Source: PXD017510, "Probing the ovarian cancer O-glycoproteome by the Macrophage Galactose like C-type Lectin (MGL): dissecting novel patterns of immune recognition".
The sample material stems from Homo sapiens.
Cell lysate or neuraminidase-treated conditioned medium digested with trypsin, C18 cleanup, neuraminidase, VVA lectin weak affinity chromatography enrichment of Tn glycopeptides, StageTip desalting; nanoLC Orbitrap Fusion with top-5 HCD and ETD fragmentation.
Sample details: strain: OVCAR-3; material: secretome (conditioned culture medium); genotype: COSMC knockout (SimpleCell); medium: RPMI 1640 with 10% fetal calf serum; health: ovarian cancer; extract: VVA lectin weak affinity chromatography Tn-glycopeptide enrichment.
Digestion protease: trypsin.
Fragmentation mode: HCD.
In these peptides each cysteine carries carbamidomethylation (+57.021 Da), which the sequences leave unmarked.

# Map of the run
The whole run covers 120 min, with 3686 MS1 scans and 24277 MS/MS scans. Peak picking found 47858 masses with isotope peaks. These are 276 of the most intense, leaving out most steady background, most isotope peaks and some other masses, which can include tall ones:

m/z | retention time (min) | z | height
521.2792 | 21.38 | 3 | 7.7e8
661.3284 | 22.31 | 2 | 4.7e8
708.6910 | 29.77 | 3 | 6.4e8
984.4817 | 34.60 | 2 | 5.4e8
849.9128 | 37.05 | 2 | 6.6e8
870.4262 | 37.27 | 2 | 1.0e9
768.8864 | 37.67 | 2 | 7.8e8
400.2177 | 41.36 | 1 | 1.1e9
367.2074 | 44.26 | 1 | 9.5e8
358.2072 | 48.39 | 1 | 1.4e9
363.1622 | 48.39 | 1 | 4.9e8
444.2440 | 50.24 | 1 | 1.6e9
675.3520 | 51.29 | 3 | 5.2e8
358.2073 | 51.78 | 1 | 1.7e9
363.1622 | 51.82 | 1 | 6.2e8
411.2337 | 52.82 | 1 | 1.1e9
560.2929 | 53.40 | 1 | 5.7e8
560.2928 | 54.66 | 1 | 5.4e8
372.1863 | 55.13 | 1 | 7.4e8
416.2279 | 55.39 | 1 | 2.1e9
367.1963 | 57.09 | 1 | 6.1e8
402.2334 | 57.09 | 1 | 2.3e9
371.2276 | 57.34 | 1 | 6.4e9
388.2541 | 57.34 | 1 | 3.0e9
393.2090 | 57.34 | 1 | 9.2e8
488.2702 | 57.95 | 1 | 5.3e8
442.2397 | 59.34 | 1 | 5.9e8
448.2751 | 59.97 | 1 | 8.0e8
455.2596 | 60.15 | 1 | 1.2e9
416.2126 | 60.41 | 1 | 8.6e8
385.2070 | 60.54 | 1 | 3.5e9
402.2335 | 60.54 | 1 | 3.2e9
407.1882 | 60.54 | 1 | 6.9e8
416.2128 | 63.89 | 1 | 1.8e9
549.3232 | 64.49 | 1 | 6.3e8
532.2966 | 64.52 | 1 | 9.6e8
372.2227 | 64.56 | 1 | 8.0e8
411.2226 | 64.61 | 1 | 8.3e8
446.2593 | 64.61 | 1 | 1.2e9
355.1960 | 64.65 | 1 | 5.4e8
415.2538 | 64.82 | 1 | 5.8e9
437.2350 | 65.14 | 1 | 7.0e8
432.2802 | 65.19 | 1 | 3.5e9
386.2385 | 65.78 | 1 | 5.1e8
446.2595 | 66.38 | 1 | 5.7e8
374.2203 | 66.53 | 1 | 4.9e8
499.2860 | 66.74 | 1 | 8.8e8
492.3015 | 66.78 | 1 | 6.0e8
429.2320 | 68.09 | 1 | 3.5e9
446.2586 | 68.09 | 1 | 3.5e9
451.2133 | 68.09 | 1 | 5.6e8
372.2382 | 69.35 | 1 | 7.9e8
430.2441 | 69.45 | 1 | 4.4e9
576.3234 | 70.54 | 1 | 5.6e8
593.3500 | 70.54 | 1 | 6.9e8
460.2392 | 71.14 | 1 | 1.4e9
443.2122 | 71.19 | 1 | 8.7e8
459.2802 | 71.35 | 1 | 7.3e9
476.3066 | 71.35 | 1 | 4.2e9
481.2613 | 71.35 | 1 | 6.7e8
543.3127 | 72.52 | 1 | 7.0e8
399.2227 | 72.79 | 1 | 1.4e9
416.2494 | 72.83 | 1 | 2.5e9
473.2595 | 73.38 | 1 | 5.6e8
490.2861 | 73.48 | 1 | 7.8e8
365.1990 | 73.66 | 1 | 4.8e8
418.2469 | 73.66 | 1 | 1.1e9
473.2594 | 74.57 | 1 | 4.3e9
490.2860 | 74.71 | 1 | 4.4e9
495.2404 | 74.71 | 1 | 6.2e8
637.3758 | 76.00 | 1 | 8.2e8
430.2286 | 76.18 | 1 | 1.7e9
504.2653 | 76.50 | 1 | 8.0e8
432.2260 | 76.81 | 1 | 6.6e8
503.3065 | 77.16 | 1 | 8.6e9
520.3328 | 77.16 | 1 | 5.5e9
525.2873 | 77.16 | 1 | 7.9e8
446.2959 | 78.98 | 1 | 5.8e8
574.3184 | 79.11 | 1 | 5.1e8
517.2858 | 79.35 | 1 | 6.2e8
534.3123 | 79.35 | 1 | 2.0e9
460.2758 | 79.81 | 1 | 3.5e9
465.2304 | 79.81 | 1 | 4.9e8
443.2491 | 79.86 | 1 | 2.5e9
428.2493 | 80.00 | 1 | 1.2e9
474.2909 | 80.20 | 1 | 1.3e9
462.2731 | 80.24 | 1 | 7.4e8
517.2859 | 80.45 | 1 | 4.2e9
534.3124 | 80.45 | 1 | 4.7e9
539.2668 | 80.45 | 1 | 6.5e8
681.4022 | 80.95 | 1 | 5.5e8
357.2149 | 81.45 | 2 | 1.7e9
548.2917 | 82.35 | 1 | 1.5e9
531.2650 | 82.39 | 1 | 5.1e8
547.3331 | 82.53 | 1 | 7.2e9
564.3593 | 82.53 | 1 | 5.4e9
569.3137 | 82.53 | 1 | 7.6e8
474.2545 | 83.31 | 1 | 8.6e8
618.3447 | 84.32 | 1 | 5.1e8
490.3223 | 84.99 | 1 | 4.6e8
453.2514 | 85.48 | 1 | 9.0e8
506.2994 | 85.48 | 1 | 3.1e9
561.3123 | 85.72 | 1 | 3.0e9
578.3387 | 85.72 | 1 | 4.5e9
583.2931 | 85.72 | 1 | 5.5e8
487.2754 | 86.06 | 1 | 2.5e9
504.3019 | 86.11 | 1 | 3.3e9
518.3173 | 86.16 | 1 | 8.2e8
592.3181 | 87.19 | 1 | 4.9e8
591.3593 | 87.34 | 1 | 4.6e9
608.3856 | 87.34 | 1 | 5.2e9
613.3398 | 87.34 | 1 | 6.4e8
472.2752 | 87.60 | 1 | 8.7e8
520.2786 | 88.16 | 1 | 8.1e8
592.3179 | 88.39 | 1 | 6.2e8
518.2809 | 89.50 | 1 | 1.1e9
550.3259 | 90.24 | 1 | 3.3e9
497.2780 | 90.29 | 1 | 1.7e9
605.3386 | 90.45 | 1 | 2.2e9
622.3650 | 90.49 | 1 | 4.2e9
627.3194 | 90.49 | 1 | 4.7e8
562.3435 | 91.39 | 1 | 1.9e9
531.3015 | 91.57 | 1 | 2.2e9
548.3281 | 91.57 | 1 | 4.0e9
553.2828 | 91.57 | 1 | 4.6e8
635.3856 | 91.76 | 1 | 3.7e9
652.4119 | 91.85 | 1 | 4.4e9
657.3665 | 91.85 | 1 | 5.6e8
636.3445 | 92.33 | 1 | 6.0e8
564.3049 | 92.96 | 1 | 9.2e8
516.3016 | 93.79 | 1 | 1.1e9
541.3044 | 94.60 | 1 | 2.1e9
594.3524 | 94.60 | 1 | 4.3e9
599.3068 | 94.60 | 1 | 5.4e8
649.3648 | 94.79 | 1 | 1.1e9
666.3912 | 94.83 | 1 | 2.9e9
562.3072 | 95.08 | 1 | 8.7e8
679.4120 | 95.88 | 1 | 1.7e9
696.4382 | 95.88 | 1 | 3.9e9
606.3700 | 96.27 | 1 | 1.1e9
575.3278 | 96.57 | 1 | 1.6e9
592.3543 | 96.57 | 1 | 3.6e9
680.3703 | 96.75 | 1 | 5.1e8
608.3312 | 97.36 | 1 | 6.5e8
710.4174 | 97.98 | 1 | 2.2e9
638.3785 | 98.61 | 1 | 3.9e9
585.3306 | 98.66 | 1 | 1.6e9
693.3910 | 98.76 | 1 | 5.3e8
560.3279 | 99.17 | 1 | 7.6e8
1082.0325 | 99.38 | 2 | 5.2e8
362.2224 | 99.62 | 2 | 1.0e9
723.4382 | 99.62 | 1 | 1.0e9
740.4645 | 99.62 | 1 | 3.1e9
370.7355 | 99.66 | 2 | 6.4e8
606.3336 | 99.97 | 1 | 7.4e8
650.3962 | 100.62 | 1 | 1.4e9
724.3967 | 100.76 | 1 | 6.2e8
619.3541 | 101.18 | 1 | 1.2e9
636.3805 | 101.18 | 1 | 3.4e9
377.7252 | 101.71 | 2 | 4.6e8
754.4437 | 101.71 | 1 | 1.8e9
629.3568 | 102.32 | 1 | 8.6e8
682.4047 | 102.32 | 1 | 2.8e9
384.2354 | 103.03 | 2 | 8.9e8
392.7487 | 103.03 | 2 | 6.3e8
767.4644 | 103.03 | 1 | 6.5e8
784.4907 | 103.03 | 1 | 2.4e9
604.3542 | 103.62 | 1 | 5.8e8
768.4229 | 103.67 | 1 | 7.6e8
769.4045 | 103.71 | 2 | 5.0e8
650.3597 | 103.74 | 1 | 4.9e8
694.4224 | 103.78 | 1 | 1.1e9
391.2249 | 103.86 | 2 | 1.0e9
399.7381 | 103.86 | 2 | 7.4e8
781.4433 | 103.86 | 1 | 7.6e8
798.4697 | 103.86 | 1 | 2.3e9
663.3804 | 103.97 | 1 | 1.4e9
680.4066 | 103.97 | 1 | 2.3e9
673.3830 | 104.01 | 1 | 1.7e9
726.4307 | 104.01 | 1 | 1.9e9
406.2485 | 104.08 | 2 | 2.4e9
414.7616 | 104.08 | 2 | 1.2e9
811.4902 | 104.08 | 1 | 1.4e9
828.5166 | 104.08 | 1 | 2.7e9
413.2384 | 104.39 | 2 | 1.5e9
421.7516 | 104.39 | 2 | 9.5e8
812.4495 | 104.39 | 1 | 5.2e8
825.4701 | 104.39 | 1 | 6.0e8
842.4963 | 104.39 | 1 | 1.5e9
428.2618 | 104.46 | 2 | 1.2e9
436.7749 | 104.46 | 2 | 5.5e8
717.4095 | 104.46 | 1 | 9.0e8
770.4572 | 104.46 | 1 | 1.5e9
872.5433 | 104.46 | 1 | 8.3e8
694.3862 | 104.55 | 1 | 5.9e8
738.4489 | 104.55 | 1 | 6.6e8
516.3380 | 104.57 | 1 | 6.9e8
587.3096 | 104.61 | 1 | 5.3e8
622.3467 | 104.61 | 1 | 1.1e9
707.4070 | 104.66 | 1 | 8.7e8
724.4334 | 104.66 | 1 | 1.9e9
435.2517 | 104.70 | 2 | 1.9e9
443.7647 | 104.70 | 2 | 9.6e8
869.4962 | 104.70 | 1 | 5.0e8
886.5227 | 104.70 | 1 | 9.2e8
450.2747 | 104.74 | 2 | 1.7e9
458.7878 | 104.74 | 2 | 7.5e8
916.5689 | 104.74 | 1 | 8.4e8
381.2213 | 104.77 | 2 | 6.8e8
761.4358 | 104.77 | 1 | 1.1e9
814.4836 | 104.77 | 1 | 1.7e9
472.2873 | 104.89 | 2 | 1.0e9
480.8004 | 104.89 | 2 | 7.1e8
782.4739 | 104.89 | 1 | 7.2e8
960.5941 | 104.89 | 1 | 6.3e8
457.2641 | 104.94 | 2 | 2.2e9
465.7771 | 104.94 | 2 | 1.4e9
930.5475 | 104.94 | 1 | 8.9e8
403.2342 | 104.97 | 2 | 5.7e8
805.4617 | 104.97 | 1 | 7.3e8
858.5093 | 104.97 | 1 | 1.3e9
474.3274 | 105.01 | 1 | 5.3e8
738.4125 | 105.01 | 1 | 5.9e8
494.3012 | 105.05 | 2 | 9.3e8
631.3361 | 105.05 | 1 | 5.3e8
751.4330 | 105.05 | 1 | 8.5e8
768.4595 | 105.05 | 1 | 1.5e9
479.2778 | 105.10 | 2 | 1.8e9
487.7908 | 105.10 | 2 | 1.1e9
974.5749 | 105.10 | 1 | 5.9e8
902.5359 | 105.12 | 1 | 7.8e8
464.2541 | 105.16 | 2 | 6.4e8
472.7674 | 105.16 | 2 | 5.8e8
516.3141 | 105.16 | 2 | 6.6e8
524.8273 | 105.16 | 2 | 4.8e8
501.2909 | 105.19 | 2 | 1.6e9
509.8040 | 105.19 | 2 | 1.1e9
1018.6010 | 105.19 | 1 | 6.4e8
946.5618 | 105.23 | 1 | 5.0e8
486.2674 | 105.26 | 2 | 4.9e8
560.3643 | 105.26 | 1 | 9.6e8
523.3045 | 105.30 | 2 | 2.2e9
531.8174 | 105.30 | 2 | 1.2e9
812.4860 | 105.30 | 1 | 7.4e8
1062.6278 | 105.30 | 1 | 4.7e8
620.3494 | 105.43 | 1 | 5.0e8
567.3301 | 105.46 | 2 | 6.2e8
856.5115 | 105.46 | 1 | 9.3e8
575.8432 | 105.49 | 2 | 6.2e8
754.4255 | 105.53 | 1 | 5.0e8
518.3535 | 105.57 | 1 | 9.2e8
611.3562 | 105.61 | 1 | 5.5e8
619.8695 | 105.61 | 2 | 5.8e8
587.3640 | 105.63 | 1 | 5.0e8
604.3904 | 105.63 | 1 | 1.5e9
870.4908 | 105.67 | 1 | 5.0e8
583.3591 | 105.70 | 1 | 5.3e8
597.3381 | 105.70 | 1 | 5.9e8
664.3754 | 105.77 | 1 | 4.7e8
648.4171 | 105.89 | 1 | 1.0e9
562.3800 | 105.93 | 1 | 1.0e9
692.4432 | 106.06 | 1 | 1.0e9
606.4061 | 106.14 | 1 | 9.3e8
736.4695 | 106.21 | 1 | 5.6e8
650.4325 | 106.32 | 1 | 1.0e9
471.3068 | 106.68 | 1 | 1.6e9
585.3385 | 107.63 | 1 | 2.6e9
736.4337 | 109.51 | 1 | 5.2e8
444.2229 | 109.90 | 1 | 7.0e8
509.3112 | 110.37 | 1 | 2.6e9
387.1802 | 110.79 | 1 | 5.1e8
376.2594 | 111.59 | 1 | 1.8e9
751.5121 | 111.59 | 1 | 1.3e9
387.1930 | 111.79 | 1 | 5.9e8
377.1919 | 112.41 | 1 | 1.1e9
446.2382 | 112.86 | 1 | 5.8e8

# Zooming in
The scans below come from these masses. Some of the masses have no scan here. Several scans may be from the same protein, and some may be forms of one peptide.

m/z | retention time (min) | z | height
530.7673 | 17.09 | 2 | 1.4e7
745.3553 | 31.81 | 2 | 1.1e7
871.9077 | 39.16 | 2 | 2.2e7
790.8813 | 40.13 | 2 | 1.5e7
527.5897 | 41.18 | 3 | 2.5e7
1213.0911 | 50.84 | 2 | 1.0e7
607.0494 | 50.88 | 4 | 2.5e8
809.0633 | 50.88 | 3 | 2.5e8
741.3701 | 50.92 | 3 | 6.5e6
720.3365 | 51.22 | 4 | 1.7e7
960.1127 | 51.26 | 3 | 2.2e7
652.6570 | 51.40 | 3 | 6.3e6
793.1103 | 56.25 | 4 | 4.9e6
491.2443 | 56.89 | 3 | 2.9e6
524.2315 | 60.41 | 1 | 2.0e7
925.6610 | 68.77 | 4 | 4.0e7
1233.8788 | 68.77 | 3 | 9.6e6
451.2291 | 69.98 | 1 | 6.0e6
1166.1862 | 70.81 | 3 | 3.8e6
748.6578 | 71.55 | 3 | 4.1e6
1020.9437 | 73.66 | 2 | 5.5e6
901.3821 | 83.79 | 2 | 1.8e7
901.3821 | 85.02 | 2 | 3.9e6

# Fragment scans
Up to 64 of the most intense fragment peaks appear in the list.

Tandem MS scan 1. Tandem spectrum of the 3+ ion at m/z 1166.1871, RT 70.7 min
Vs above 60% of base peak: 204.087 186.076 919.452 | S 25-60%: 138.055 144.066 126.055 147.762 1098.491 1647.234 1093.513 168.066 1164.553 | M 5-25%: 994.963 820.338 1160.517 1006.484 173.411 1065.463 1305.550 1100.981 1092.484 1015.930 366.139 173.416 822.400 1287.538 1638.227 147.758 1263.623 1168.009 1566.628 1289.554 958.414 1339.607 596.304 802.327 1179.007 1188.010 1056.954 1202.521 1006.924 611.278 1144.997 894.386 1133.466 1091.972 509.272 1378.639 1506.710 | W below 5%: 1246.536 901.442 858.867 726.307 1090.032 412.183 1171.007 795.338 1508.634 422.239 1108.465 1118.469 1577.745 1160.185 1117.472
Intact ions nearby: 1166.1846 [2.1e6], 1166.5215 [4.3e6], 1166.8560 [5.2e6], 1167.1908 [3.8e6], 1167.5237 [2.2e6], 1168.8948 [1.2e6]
Possible identities: none found

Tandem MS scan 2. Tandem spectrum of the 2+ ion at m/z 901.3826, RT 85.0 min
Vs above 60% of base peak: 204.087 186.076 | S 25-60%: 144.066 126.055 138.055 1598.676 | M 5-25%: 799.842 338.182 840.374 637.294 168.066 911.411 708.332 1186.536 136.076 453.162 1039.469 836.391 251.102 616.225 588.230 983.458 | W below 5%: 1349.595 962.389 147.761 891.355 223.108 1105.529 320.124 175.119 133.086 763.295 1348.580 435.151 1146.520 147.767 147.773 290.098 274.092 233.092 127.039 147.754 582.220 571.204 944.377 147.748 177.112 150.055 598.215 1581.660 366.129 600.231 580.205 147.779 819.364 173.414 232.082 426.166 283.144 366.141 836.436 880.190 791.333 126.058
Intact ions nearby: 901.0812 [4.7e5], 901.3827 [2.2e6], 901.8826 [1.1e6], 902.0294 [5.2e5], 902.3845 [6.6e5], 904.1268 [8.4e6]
Possible identities:
1) YSSDYFQAPS(hexnac)DYR	probable
Fragment ions:
  136.076 Imm-Y
  175.119 y1
  223.108 a2
  233.092 b2-H2O
  251.102 b2
  290.098 internal SSD
  320.124 b3-H2O
  338.182 y2
  366.129 internal SDY
  426.166 internal DYF
  435.151 b4-H2O
  453.162 b4
  588.230 a5
  598.215 b5-H2O
  616.225 b5
  763.295 b6
  840.374 y5
  891.355 b7
  911.411 y6
  944.377 b8-H2O
  962.389 b8
  1039.469 y7
  1186.536 y8
  1349.595 y9

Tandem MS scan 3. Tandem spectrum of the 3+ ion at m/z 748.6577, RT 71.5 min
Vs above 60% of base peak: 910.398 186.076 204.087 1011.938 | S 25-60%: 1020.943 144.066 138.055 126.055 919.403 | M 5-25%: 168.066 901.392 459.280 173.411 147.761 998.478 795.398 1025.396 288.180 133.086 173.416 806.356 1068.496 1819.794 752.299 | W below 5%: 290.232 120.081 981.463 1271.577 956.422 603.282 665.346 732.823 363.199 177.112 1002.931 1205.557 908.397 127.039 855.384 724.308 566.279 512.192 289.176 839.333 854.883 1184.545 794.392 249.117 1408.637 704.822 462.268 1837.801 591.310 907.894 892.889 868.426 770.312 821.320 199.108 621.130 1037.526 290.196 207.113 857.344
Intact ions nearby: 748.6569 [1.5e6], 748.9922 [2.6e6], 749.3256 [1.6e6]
Possible identities:
1) EPFSGDHSADGFEVTSR, carrying O-linked sugar of composition HexNAc2 (+406.159 Da) at an undetermined site	probable
Fragment ions:
  120.081 Imm-F
  138.055 HexNAc fragment oxonium
  144.066 HexNAc fragment oxonium
  168.066 HexNAc-2H2O oxonium
  186.076 HexNAc-H2O oxonium
  199.108 a2
  204.087 HexNAc oxonium
  363.199 y3
  462.268 y4
  591.310 y5
  603.282 y11++
  724.308 y14-NH3++
  732.823 y14++
  752.299 b7-H2O
  770.312 b7
  795.398 y7
  806.356 y15++
  839.333 b8-H2O
  854.883 y16++
  855.384 y16++ M+1
  857.344 b8
  919.403 Y0++
  981.463 y9
  1020.943 Y1++
  1025.396 b10-H2O
  1068.496 y10
  1205.557 y11
  1837.801 Y0

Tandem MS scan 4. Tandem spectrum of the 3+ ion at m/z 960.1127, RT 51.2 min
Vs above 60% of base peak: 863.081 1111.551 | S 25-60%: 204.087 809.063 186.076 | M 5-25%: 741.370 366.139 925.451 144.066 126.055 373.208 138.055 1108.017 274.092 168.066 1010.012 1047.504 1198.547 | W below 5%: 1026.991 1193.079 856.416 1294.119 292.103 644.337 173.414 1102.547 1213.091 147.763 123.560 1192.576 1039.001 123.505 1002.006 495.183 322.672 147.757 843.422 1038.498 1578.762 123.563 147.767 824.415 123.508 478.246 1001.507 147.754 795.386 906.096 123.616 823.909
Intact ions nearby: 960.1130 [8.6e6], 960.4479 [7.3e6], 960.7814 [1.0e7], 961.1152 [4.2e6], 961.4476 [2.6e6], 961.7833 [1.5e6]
Possible identities: none found

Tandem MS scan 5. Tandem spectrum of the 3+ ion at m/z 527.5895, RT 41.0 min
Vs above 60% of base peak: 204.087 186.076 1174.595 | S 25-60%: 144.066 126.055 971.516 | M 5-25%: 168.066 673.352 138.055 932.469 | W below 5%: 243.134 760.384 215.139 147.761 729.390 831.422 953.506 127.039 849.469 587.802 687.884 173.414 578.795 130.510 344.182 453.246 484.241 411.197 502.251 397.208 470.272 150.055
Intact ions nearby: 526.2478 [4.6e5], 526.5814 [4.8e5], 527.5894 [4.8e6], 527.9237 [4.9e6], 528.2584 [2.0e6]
Possible identities: none found

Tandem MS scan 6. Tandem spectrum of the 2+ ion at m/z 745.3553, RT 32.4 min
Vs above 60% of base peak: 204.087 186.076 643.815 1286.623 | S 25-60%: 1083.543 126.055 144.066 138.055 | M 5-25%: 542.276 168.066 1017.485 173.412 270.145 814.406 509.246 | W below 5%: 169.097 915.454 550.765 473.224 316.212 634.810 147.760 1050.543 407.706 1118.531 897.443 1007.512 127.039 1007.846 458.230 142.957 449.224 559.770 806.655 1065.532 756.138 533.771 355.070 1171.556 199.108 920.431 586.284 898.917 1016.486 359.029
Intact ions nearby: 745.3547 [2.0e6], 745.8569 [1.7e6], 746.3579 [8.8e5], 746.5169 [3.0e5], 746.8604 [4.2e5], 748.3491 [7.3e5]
Possible identities: unknown

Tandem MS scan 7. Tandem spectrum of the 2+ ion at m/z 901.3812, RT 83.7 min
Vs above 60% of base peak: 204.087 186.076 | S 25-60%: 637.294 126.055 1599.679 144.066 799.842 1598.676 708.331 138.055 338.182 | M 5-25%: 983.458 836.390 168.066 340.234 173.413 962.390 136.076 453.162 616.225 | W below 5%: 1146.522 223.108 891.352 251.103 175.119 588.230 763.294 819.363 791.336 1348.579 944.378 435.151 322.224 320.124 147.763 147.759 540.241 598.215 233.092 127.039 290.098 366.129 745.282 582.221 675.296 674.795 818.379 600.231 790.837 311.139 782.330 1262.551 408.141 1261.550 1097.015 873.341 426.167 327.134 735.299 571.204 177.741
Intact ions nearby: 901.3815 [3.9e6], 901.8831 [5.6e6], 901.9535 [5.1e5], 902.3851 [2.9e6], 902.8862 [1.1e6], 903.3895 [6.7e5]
Possible identities:
1) YSSDYFQAPSDYR + O-linked sugar of composition HexNAc1 (+203.079 Da) (site open)	probable
Fragment ions:
  136.076 Imm-Y
  138.055 HexNAc fragment oxonium
  144.066 HexNAc fragment oxonium
  168.066 HexNAc-2H2O oxonium
  175.119 y1
  186.076 HexNAc-H2O oxonium
  204.087 HexNAc oxonium
  223.108 a2
  233.092 b2-H2O
  251.103 b2
  290.098 internal SSD
  311.139 internal YF
  320.124 b3-H2O
  338.182 y2
  366.129 internal SDY
  426.167 internal DYF
  435.151 b4-H2O
  453.162 b4
  540.241 y4
  588.230 a5
  598.215 b5-H2O
  616.225 b5
  637.294 y5
  674.795 y11++
  675.296 y11++ M+1
  708.331 y6
  735.299 a6
  745.282 b6-H2O
  763.294 b6
  799.842 Y0++
  818.379 y7-H2O
  819.363 y7-NH3
  836.390 y7
  873.341 b7-H2O
  891.352 b7
  944.378 b8-H2O
  962.390 b8
  983.458 y8
  1146.522 y9
  1261.550 y10
  1262.551 y10 M+1
  1348.579 y11
  1598.676 Y0
  1599.679 Y0 M+1

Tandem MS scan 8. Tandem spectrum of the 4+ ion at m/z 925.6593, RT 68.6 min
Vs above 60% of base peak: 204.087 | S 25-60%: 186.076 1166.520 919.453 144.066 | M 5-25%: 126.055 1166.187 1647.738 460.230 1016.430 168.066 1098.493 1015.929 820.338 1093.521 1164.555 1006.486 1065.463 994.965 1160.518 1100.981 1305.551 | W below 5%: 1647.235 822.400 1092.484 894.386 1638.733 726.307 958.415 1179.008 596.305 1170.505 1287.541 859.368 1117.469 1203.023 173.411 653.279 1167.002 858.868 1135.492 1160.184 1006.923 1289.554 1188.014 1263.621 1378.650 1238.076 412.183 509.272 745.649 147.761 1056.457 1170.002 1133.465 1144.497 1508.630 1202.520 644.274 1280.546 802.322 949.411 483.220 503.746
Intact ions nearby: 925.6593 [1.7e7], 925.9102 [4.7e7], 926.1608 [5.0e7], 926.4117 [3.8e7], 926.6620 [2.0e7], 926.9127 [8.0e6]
Possible identities:
1) EFHHGPDPTDTAPGEQAQDVAS(hexnac)S(hexnac)PPESSFQK	uncertain
Fragment ions:
  412.183 internal PGEQ
  460.230 y8++
  483.220 internal PGEQA
  509.272 y4
  596.305 y5
  644.274 b12-H2O++
  653.279 b12++
  802.322 b7-H2O
  820.338 b7
  822.400 y7
  858.868 b16++
  859.368 b16++ M+1
  894.386 b17++
  919.453 y8
  949.411 b18-H2O++
  958.415 b18++
  1006.923 b19-H2O++
  1015.929 b19++
  1016.430 b19++ M+1
  1056.457 b20-H2O++
  1065.463 b20++
  1100.981 b21++
  1133.465 b10
  1287.541 b12-H2O
  1305.551 b12

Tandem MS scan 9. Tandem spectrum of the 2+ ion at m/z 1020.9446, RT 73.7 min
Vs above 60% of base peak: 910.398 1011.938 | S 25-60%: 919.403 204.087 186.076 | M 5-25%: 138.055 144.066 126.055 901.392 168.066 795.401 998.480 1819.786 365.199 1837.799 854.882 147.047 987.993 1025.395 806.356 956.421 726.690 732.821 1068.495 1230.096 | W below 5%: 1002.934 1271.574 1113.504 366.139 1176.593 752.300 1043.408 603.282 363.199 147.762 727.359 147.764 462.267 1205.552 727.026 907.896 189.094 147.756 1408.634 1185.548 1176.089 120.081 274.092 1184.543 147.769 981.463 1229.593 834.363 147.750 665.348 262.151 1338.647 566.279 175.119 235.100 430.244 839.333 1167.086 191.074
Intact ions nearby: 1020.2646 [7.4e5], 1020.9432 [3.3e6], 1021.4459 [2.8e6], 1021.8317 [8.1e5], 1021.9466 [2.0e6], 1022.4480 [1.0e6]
Possible identities:
1) EPFSGDHSADGFEVT(hexnac)SR	favoured
Fragment ions:
  120.081 Imm-F
  175.119 y1
  262.151 y2
  566.279 y3
  665.348 y4
  752.300 b7-H2O
  834.363 y14++
  839.333 b8-H2O
  907.896 y15++
  956.421 y16++
  998.480 y7
  1011.938 precursor-H2O++
  1025.395 b10-H2O
  1043.408 b10
  1113.504 y8
  1184.543 y9
  1185.548 y9 M+1
  1271.574 y10
  1408.634 y11

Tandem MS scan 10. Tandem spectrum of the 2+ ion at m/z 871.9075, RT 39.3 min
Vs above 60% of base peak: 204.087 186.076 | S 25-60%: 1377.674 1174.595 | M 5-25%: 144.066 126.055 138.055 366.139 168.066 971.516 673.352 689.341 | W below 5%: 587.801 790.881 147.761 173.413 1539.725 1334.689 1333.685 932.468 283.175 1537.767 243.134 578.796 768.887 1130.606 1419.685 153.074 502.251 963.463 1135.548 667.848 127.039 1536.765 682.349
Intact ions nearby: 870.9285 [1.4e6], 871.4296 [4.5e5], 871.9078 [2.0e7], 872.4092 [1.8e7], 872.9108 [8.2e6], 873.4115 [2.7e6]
Possible identities: not identified

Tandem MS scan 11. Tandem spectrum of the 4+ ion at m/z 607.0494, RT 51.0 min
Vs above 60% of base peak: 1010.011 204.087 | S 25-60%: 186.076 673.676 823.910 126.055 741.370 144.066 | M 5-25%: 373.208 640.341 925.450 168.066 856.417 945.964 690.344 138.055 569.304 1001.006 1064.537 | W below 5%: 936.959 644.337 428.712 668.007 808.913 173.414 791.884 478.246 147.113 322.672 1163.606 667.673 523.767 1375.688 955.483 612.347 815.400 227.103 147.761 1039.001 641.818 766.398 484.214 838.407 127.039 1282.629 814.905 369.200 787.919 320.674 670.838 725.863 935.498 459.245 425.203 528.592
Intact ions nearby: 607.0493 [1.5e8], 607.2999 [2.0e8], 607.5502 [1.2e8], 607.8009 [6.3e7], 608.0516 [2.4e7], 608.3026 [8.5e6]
Possible identities:
1) RVPSEAPPTEVPDRDPEK with O-linked sugar of composition HexNAc2 (+406.159 Da) (unlocalised)	probable
Fragment ions:
  138.055 HexNAc fragment oxonium
  144.066 HexNAc fragment oxonium
  147.113 y1
  168.066 HexNAc-2H2O oxonium
  186.076 HexNAc-H2O oxonium
  204.087 HexNAc oxonium
  227.103 internal PE
  320.674 b6++
  322.672 y5++
  369.200 b7++
  373.208 y3
  425.203 internal PPTE
  428.712 y7++
  459.245 b9-H2O++
  478.246 y8++
  484.214 internal PDRD
  523.767 b10-H2O++
  569.304 b5
  612.347 a6
  640.341 b6
  641.818 y11++
  644.337 y5
  673.676 Y0+++
  690.344 y12++
  725.863 y13++
  741.370 Y1+++
  766.398 b14++
  814.905 b15-H2O++
  815.400 b15-NH3++
  823.910 b15++
  838.407 y7-H2O
  856.417 y7
  935.498 b9
  936.959 b17++
  955.483 y8
  1010.011 Y0++
  1064.537 b10
  1163.606 b11
  1282.629 y11
  1375.688 b13

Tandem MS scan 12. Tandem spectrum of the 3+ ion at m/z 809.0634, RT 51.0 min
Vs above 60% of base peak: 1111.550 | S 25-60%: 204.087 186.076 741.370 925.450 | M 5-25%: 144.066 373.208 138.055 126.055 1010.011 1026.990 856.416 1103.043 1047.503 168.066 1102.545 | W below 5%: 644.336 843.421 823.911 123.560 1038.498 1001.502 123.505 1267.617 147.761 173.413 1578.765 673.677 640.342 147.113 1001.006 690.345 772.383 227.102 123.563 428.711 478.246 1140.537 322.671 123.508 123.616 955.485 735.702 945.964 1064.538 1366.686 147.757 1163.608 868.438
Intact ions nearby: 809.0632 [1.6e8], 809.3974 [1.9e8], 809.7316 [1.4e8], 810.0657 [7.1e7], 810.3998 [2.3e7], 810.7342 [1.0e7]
Possible identities: not identified

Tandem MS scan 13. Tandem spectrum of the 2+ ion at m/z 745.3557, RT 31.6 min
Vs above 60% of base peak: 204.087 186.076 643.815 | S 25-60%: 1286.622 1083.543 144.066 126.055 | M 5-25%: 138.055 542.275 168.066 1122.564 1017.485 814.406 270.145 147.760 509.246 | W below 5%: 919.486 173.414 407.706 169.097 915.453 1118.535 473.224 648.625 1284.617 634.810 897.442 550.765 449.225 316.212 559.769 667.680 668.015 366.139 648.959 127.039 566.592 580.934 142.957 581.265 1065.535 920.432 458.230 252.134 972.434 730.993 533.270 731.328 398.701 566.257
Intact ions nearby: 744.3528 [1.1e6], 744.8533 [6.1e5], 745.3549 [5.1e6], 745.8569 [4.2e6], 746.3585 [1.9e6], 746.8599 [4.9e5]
Possible identities:
1) APT(hexnac)PGT(hexnac)ASREP	outside chance
2) APT(hexnac)PGTAS(hexnac)REP	outside chance
Same sequence; the site is what is uncertain.
Fragment ions (first sequence):
  169.097 b2
  473.224 b3
  509.246 y8++
  920.432 y7
  1017.485 y8

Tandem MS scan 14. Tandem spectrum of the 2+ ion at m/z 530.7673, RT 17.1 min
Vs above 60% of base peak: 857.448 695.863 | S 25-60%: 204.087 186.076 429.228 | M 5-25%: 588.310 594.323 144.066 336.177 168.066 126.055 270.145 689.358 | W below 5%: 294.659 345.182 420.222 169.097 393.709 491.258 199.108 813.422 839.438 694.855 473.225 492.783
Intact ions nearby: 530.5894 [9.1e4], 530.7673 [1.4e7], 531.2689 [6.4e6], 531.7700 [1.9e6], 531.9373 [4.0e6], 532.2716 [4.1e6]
Possible identities: unidentified

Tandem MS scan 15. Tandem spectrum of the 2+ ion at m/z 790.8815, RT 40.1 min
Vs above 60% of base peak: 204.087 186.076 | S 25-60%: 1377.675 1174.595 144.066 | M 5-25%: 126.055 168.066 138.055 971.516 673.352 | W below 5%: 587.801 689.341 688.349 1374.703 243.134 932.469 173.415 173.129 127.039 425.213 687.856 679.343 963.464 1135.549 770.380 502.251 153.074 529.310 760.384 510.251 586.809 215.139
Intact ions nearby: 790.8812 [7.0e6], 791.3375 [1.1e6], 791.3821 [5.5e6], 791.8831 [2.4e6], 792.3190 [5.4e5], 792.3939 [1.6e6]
Possible identities: unassigned

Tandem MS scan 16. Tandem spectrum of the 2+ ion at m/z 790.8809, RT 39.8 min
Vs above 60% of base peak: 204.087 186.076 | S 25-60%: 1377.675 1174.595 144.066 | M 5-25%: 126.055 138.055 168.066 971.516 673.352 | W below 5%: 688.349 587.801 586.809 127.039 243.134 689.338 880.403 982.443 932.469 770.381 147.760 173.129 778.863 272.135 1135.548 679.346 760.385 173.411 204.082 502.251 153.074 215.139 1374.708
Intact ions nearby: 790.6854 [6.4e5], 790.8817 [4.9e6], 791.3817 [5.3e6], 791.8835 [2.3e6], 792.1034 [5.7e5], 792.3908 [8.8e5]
Possible identities: none found

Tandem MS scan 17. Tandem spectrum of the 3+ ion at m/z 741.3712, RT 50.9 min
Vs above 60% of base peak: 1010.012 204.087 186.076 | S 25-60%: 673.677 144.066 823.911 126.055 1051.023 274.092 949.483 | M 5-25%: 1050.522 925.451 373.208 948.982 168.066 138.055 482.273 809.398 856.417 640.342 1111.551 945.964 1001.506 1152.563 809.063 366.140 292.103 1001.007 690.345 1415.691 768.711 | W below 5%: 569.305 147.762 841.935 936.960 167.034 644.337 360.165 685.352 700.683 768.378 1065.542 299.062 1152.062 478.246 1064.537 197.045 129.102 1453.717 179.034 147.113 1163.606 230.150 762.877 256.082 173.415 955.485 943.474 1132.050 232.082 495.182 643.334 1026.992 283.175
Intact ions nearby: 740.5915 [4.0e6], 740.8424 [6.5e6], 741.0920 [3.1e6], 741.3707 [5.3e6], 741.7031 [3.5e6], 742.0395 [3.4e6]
Possible identities:
1) RVPSEAPPT(hexnac)EVPDRDPEK	outside chance
Fragment ions:
  129.102 y1-H2O
  147.113 y1
  373.208 y3
  478.246 y8++
  569.305 b5
  640.342 b6
  644.337 y5
  856.417 y7
  925.451 b15++
  955.485 y8
  1111.551 precursor++

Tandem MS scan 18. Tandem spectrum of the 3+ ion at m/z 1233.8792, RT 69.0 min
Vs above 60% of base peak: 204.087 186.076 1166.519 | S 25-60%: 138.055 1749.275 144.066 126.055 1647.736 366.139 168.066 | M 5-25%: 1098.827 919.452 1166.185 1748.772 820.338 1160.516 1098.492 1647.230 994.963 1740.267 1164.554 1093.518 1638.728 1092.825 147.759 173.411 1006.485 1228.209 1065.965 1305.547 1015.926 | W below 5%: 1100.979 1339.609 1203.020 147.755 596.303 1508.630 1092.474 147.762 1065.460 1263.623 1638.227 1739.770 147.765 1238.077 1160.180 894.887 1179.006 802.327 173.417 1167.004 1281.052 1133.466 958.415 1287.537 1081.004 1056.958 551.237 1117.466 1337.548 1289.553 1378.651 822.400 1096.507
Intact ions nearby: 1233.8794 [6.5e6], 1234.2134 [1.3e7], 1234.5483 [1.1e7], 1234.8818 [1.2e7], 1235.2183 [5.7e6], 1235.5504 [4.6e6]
Possible identities:
1) EFHHGPDPT(hexnac)DT(hexnac)APGEQAQDVASSPPESSFQK	outside chance
2) EFHHGPDPTDTAPGEQAQDVAS(hexnac)S(hexnac)PPESSFQK	outside chance
Same sequence; the site is what is uncertain.
Fragment ions (first sequence):
  551.237 b4
  596.303 y5
  802.327 b7-H2O
  820.338 b7
  822.400 y7
  919.452 y8
  994.963 y19++
  1006.485 y9
  1093.518 y10
  1164.554 y11
  1228.209 precursor-NH3+++
  1263.623 y12
  1378.651 y13

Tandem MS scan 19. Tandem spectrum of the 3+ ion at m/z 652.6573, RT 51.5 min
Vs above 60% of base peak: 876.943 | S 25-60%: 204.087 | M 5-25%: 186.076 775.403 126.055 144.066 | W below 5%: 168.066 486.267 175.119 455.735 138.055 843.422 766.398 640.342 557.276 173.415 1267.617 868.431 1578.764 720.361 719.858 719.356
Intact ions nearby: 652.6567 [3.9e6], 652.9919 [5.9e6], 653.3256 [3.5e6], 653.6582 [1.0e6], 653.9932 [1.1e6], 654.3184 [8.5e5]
Possible identities:
1) RVPS(hexnac)EAPPT(hexnac)EVPDR	outside chance
Fragment ions:
  175.119 y1
  486.267 y4
  557.276 y8++
  843.422 b6

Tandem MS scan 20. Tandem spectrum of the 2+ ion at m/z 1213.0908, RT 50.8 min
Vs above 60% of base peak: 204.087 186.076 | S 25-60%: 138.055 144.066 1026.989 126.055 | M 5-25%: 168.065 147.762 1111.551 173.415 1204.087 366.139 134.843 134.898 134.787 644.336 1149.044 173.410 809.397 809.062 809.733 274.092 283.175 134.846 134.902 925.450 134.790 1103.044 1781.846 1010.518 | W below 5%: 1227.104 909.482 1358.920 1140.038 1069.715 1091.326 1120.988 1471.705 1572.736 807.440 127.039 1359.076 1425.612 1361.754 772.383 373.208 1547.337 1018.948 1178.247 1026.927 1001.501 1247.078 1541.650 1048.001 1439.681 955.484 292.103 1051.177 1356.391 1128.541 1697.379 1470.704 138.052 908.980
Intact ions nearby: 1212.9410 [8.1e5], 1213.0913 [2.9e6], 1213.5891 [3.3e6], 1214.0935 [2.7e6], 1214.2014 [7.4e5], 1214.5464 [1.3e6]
Possible identities:
1) RVPS(hexnac)EAPPT(hexnac)EVPDRDPEK	outside chance
Fragment ions:
  373.208 y3
  644.336 y5
  772.383 b5
  955.484 y8
  1026.989 b15++
  1140.038 b17++
  1204.087 precursor-H2O++
  1470.704 b10
  1471.705 b10 M+1
  1781.846 b13

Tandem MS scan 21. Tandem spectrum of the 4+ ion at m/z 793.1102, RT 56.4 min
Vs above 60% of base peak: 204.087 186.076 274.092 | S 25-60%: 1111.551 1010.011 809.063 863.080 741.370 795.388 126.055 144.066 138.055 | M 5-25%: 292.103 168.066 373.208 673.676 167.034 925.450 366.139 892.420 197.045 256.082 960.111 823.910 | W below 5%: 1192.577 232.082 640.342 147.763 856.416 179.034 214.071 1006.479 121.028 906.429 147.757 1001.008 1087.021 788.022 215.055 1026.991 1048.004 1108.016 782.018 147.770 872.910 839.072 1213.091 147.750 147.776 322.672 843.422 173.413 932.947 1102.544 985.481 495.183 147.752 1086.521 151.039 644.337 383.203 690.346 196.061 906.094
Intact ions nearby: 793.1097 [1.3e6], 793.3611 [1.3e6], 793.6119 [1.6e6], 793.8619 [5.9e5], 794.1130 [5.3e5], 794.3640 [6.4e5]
Possible identities: unidentified

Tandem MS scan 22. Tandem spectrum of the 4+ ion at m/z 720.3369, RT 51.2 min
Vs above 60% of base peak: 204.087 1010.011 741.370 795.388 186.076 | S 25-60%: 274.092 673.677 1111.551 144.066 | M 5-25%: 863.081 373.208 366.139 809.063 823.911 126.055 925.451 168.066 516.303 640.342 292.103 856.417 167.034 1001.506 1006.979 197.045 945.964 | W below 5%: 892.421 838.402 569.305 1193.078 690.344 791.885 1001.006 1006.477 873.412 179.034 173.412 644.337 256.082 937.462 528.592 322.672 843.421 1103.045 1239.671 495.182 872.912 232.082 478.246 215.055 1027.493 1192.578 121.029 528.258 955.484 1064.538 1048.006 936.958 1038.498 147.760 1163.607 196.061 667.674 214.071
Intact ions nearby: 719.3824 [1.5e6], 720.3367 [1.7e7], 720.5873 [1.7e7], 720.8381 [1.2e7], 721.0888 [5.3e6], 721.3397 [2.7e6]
Possible identities:
1) RVPSEAPPTEVPDRDPEK and O-linked sugar of composition HexNAc2Hex1NeuAc1 (+859.307 Da), position not fixed by the fragments	probable
Fragment ions:
  144.066 HexNAc fragment oxonium
  168.066 HexNAc-2H2O oxonium
  186.076 HexNAc-H2O oxonium
  204.087 HexNAc oxonium
  274.092 NeuAc-H2O oxonium
  292.103 NeuAc oxonium
  322.672 y5++
  366.139 HexHexNAc oxonium
  373.208 y3
  478.246 y8++
  569.305 b5
  640.342 b6
  644.337 y5
  673.677 Y0+++
  690.344 y12++
  741.370 Y1+++
  823.911 b15++
  838.402 y7-H2O
  856.417 y7
  936.958 b17++
  937.462 b17++ M+1
  955.484 y8
  1010.011 Y0++
  1064.538 b10
  1111.551 Y1++
  1163.607 b11

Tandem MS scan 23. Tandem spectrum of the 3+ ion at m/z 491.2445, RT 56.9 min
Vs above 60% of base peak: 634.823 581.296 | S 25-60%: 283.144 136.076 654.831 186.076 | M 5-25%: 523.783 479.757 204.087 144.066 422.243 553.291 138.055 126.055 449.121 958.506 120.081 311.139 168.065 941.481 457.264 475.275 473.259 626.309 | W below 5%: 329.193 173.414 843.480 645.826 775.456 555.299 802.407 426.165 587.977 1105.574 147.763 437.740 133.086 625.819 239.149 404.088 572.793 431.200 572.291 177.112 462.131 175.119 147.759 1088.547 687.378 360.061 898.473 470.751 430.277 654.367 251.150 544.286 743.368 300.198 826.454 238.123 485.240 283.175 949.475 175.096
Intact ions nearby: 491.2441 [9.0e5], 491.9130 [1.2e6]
Possible identities:
1) YFDTAVSRPGR with O-linked sugar of composition HexNAc1 (+203.079 Da) (unlocalised)	probable
Fragment ions:
  120.081 Imm-F
  136.076 Imm-Y
  138.055 HexNAc fragment oxonium
  144.066 HexNAc fragment oxonium
  168.065 HexNAc-2H2O oxonium
  175.119 y1
  186.076 HexNAc-H2O oxonium
  204.087 HexNAc oxonium
  283.144 a2
  311.139 b2
  329.193 y3
  422.243 y8++
  426.165 b3
  470.751 y9-H2O++
  479.757 y9++
  544.286 y10-H2O++
  553.291 y10++
  555.299 y5-NH3
  634.823 Y0++
  654.367 y6-NH3
  826.454 y8-NH3
  843.480 y8
  941.481 y9-NH3
  958.506 y9
  1088.547 y10-NH3
  1105.574 y10

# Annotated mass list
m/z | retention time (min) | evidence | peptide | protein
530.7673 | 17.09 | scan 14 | unknown | -
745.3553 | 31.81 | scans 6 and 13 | APT(hexnac)PGT(hexnac)ASREP (only a guess) | VWA1, if the peptide is right
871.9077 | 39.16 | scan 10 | unknown | -
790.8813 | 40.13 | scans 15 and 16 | unknown | -
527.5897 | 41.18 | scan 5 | unknown | -
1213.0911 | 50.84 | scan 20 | RVPS(hexnac)EAPPT(hexnac)EVPDRDPEK (only a guess) | DAG1, if the peptide is right
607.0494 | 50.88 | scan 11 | RVPSEAPPTEVPDRDPEK and O-linked sugar of composition HexNAc2 (+406.159 Da), position not fixed by the fragments | DAG1
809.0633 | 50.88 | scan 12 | unknown | -
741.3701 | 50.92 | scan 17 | RVPSEAPPT(hexnac)EVPDRDPEK (only a guess) | DAG1, if the peptide is right
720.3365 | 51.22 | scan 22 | RVPSEAPPTEVPDRDPEK, carrying O-linked sugar of composition HexNAc2Hex1NeuAc1 (+859.307 Da) at an undetermined site | DAG1
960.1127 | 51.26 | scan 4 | unknown | -
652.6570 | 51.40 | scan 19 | RVPS(hexnac)EAPPT(hexnac)EVPDR (only a guess) | DAG1, if the peptide is right
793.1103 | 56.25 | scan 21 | unknown | -
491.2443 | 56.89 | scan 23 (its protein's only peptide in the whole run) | YFDTAVSRPGR with O-linked sugar of composition HexNAc1 (+203.079 Da); the site is not settled | HLA-C (rests on one peptide)
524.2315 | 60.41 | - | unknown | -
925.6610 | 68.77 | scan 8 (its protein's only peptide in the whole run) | EFHHGPDPTDTAPGEQAQDVAS(hexnac)S(hexnac)PPESSFQK (only a guess) | ERP44, if the peptide is right (rests on one peptide)
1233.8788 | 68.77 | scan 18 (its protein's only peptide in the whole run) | EFHHGPDPT(hexnac)DT(hexnac)APGEQAQDVASSPPESSFQK (only a guess) | ERP44, if the peptide is right (rests on one peptide)
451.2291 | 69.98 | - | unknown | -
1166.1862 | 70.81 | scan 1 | unknown | -
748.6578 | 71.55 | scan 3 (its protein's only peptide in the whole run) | EPFSGDHSADGFEVTSR with O-linked sugar of composition HexNAc2 (+406.159 Da); the site is not settled | AREG (rests on one peptide)
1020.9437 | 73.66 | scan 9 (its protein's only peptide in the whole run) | EPFSGDHSADGFEVT(hexnac)SR (uncertain) | AREG, if the peptide is right (rests on one peptide)
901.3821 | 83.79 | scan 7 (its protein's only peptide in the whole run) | YSSDYFQAPSDYR + O-linked sugar of composition HexNAc1 (+203.079 Da) (site open) | LGALS3BP (rests on one peptide)
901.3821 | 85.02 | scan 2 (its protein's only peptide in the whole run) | YSSDYFQAPS(hexnac)DYR | LGALS3BP (rests on one peptide)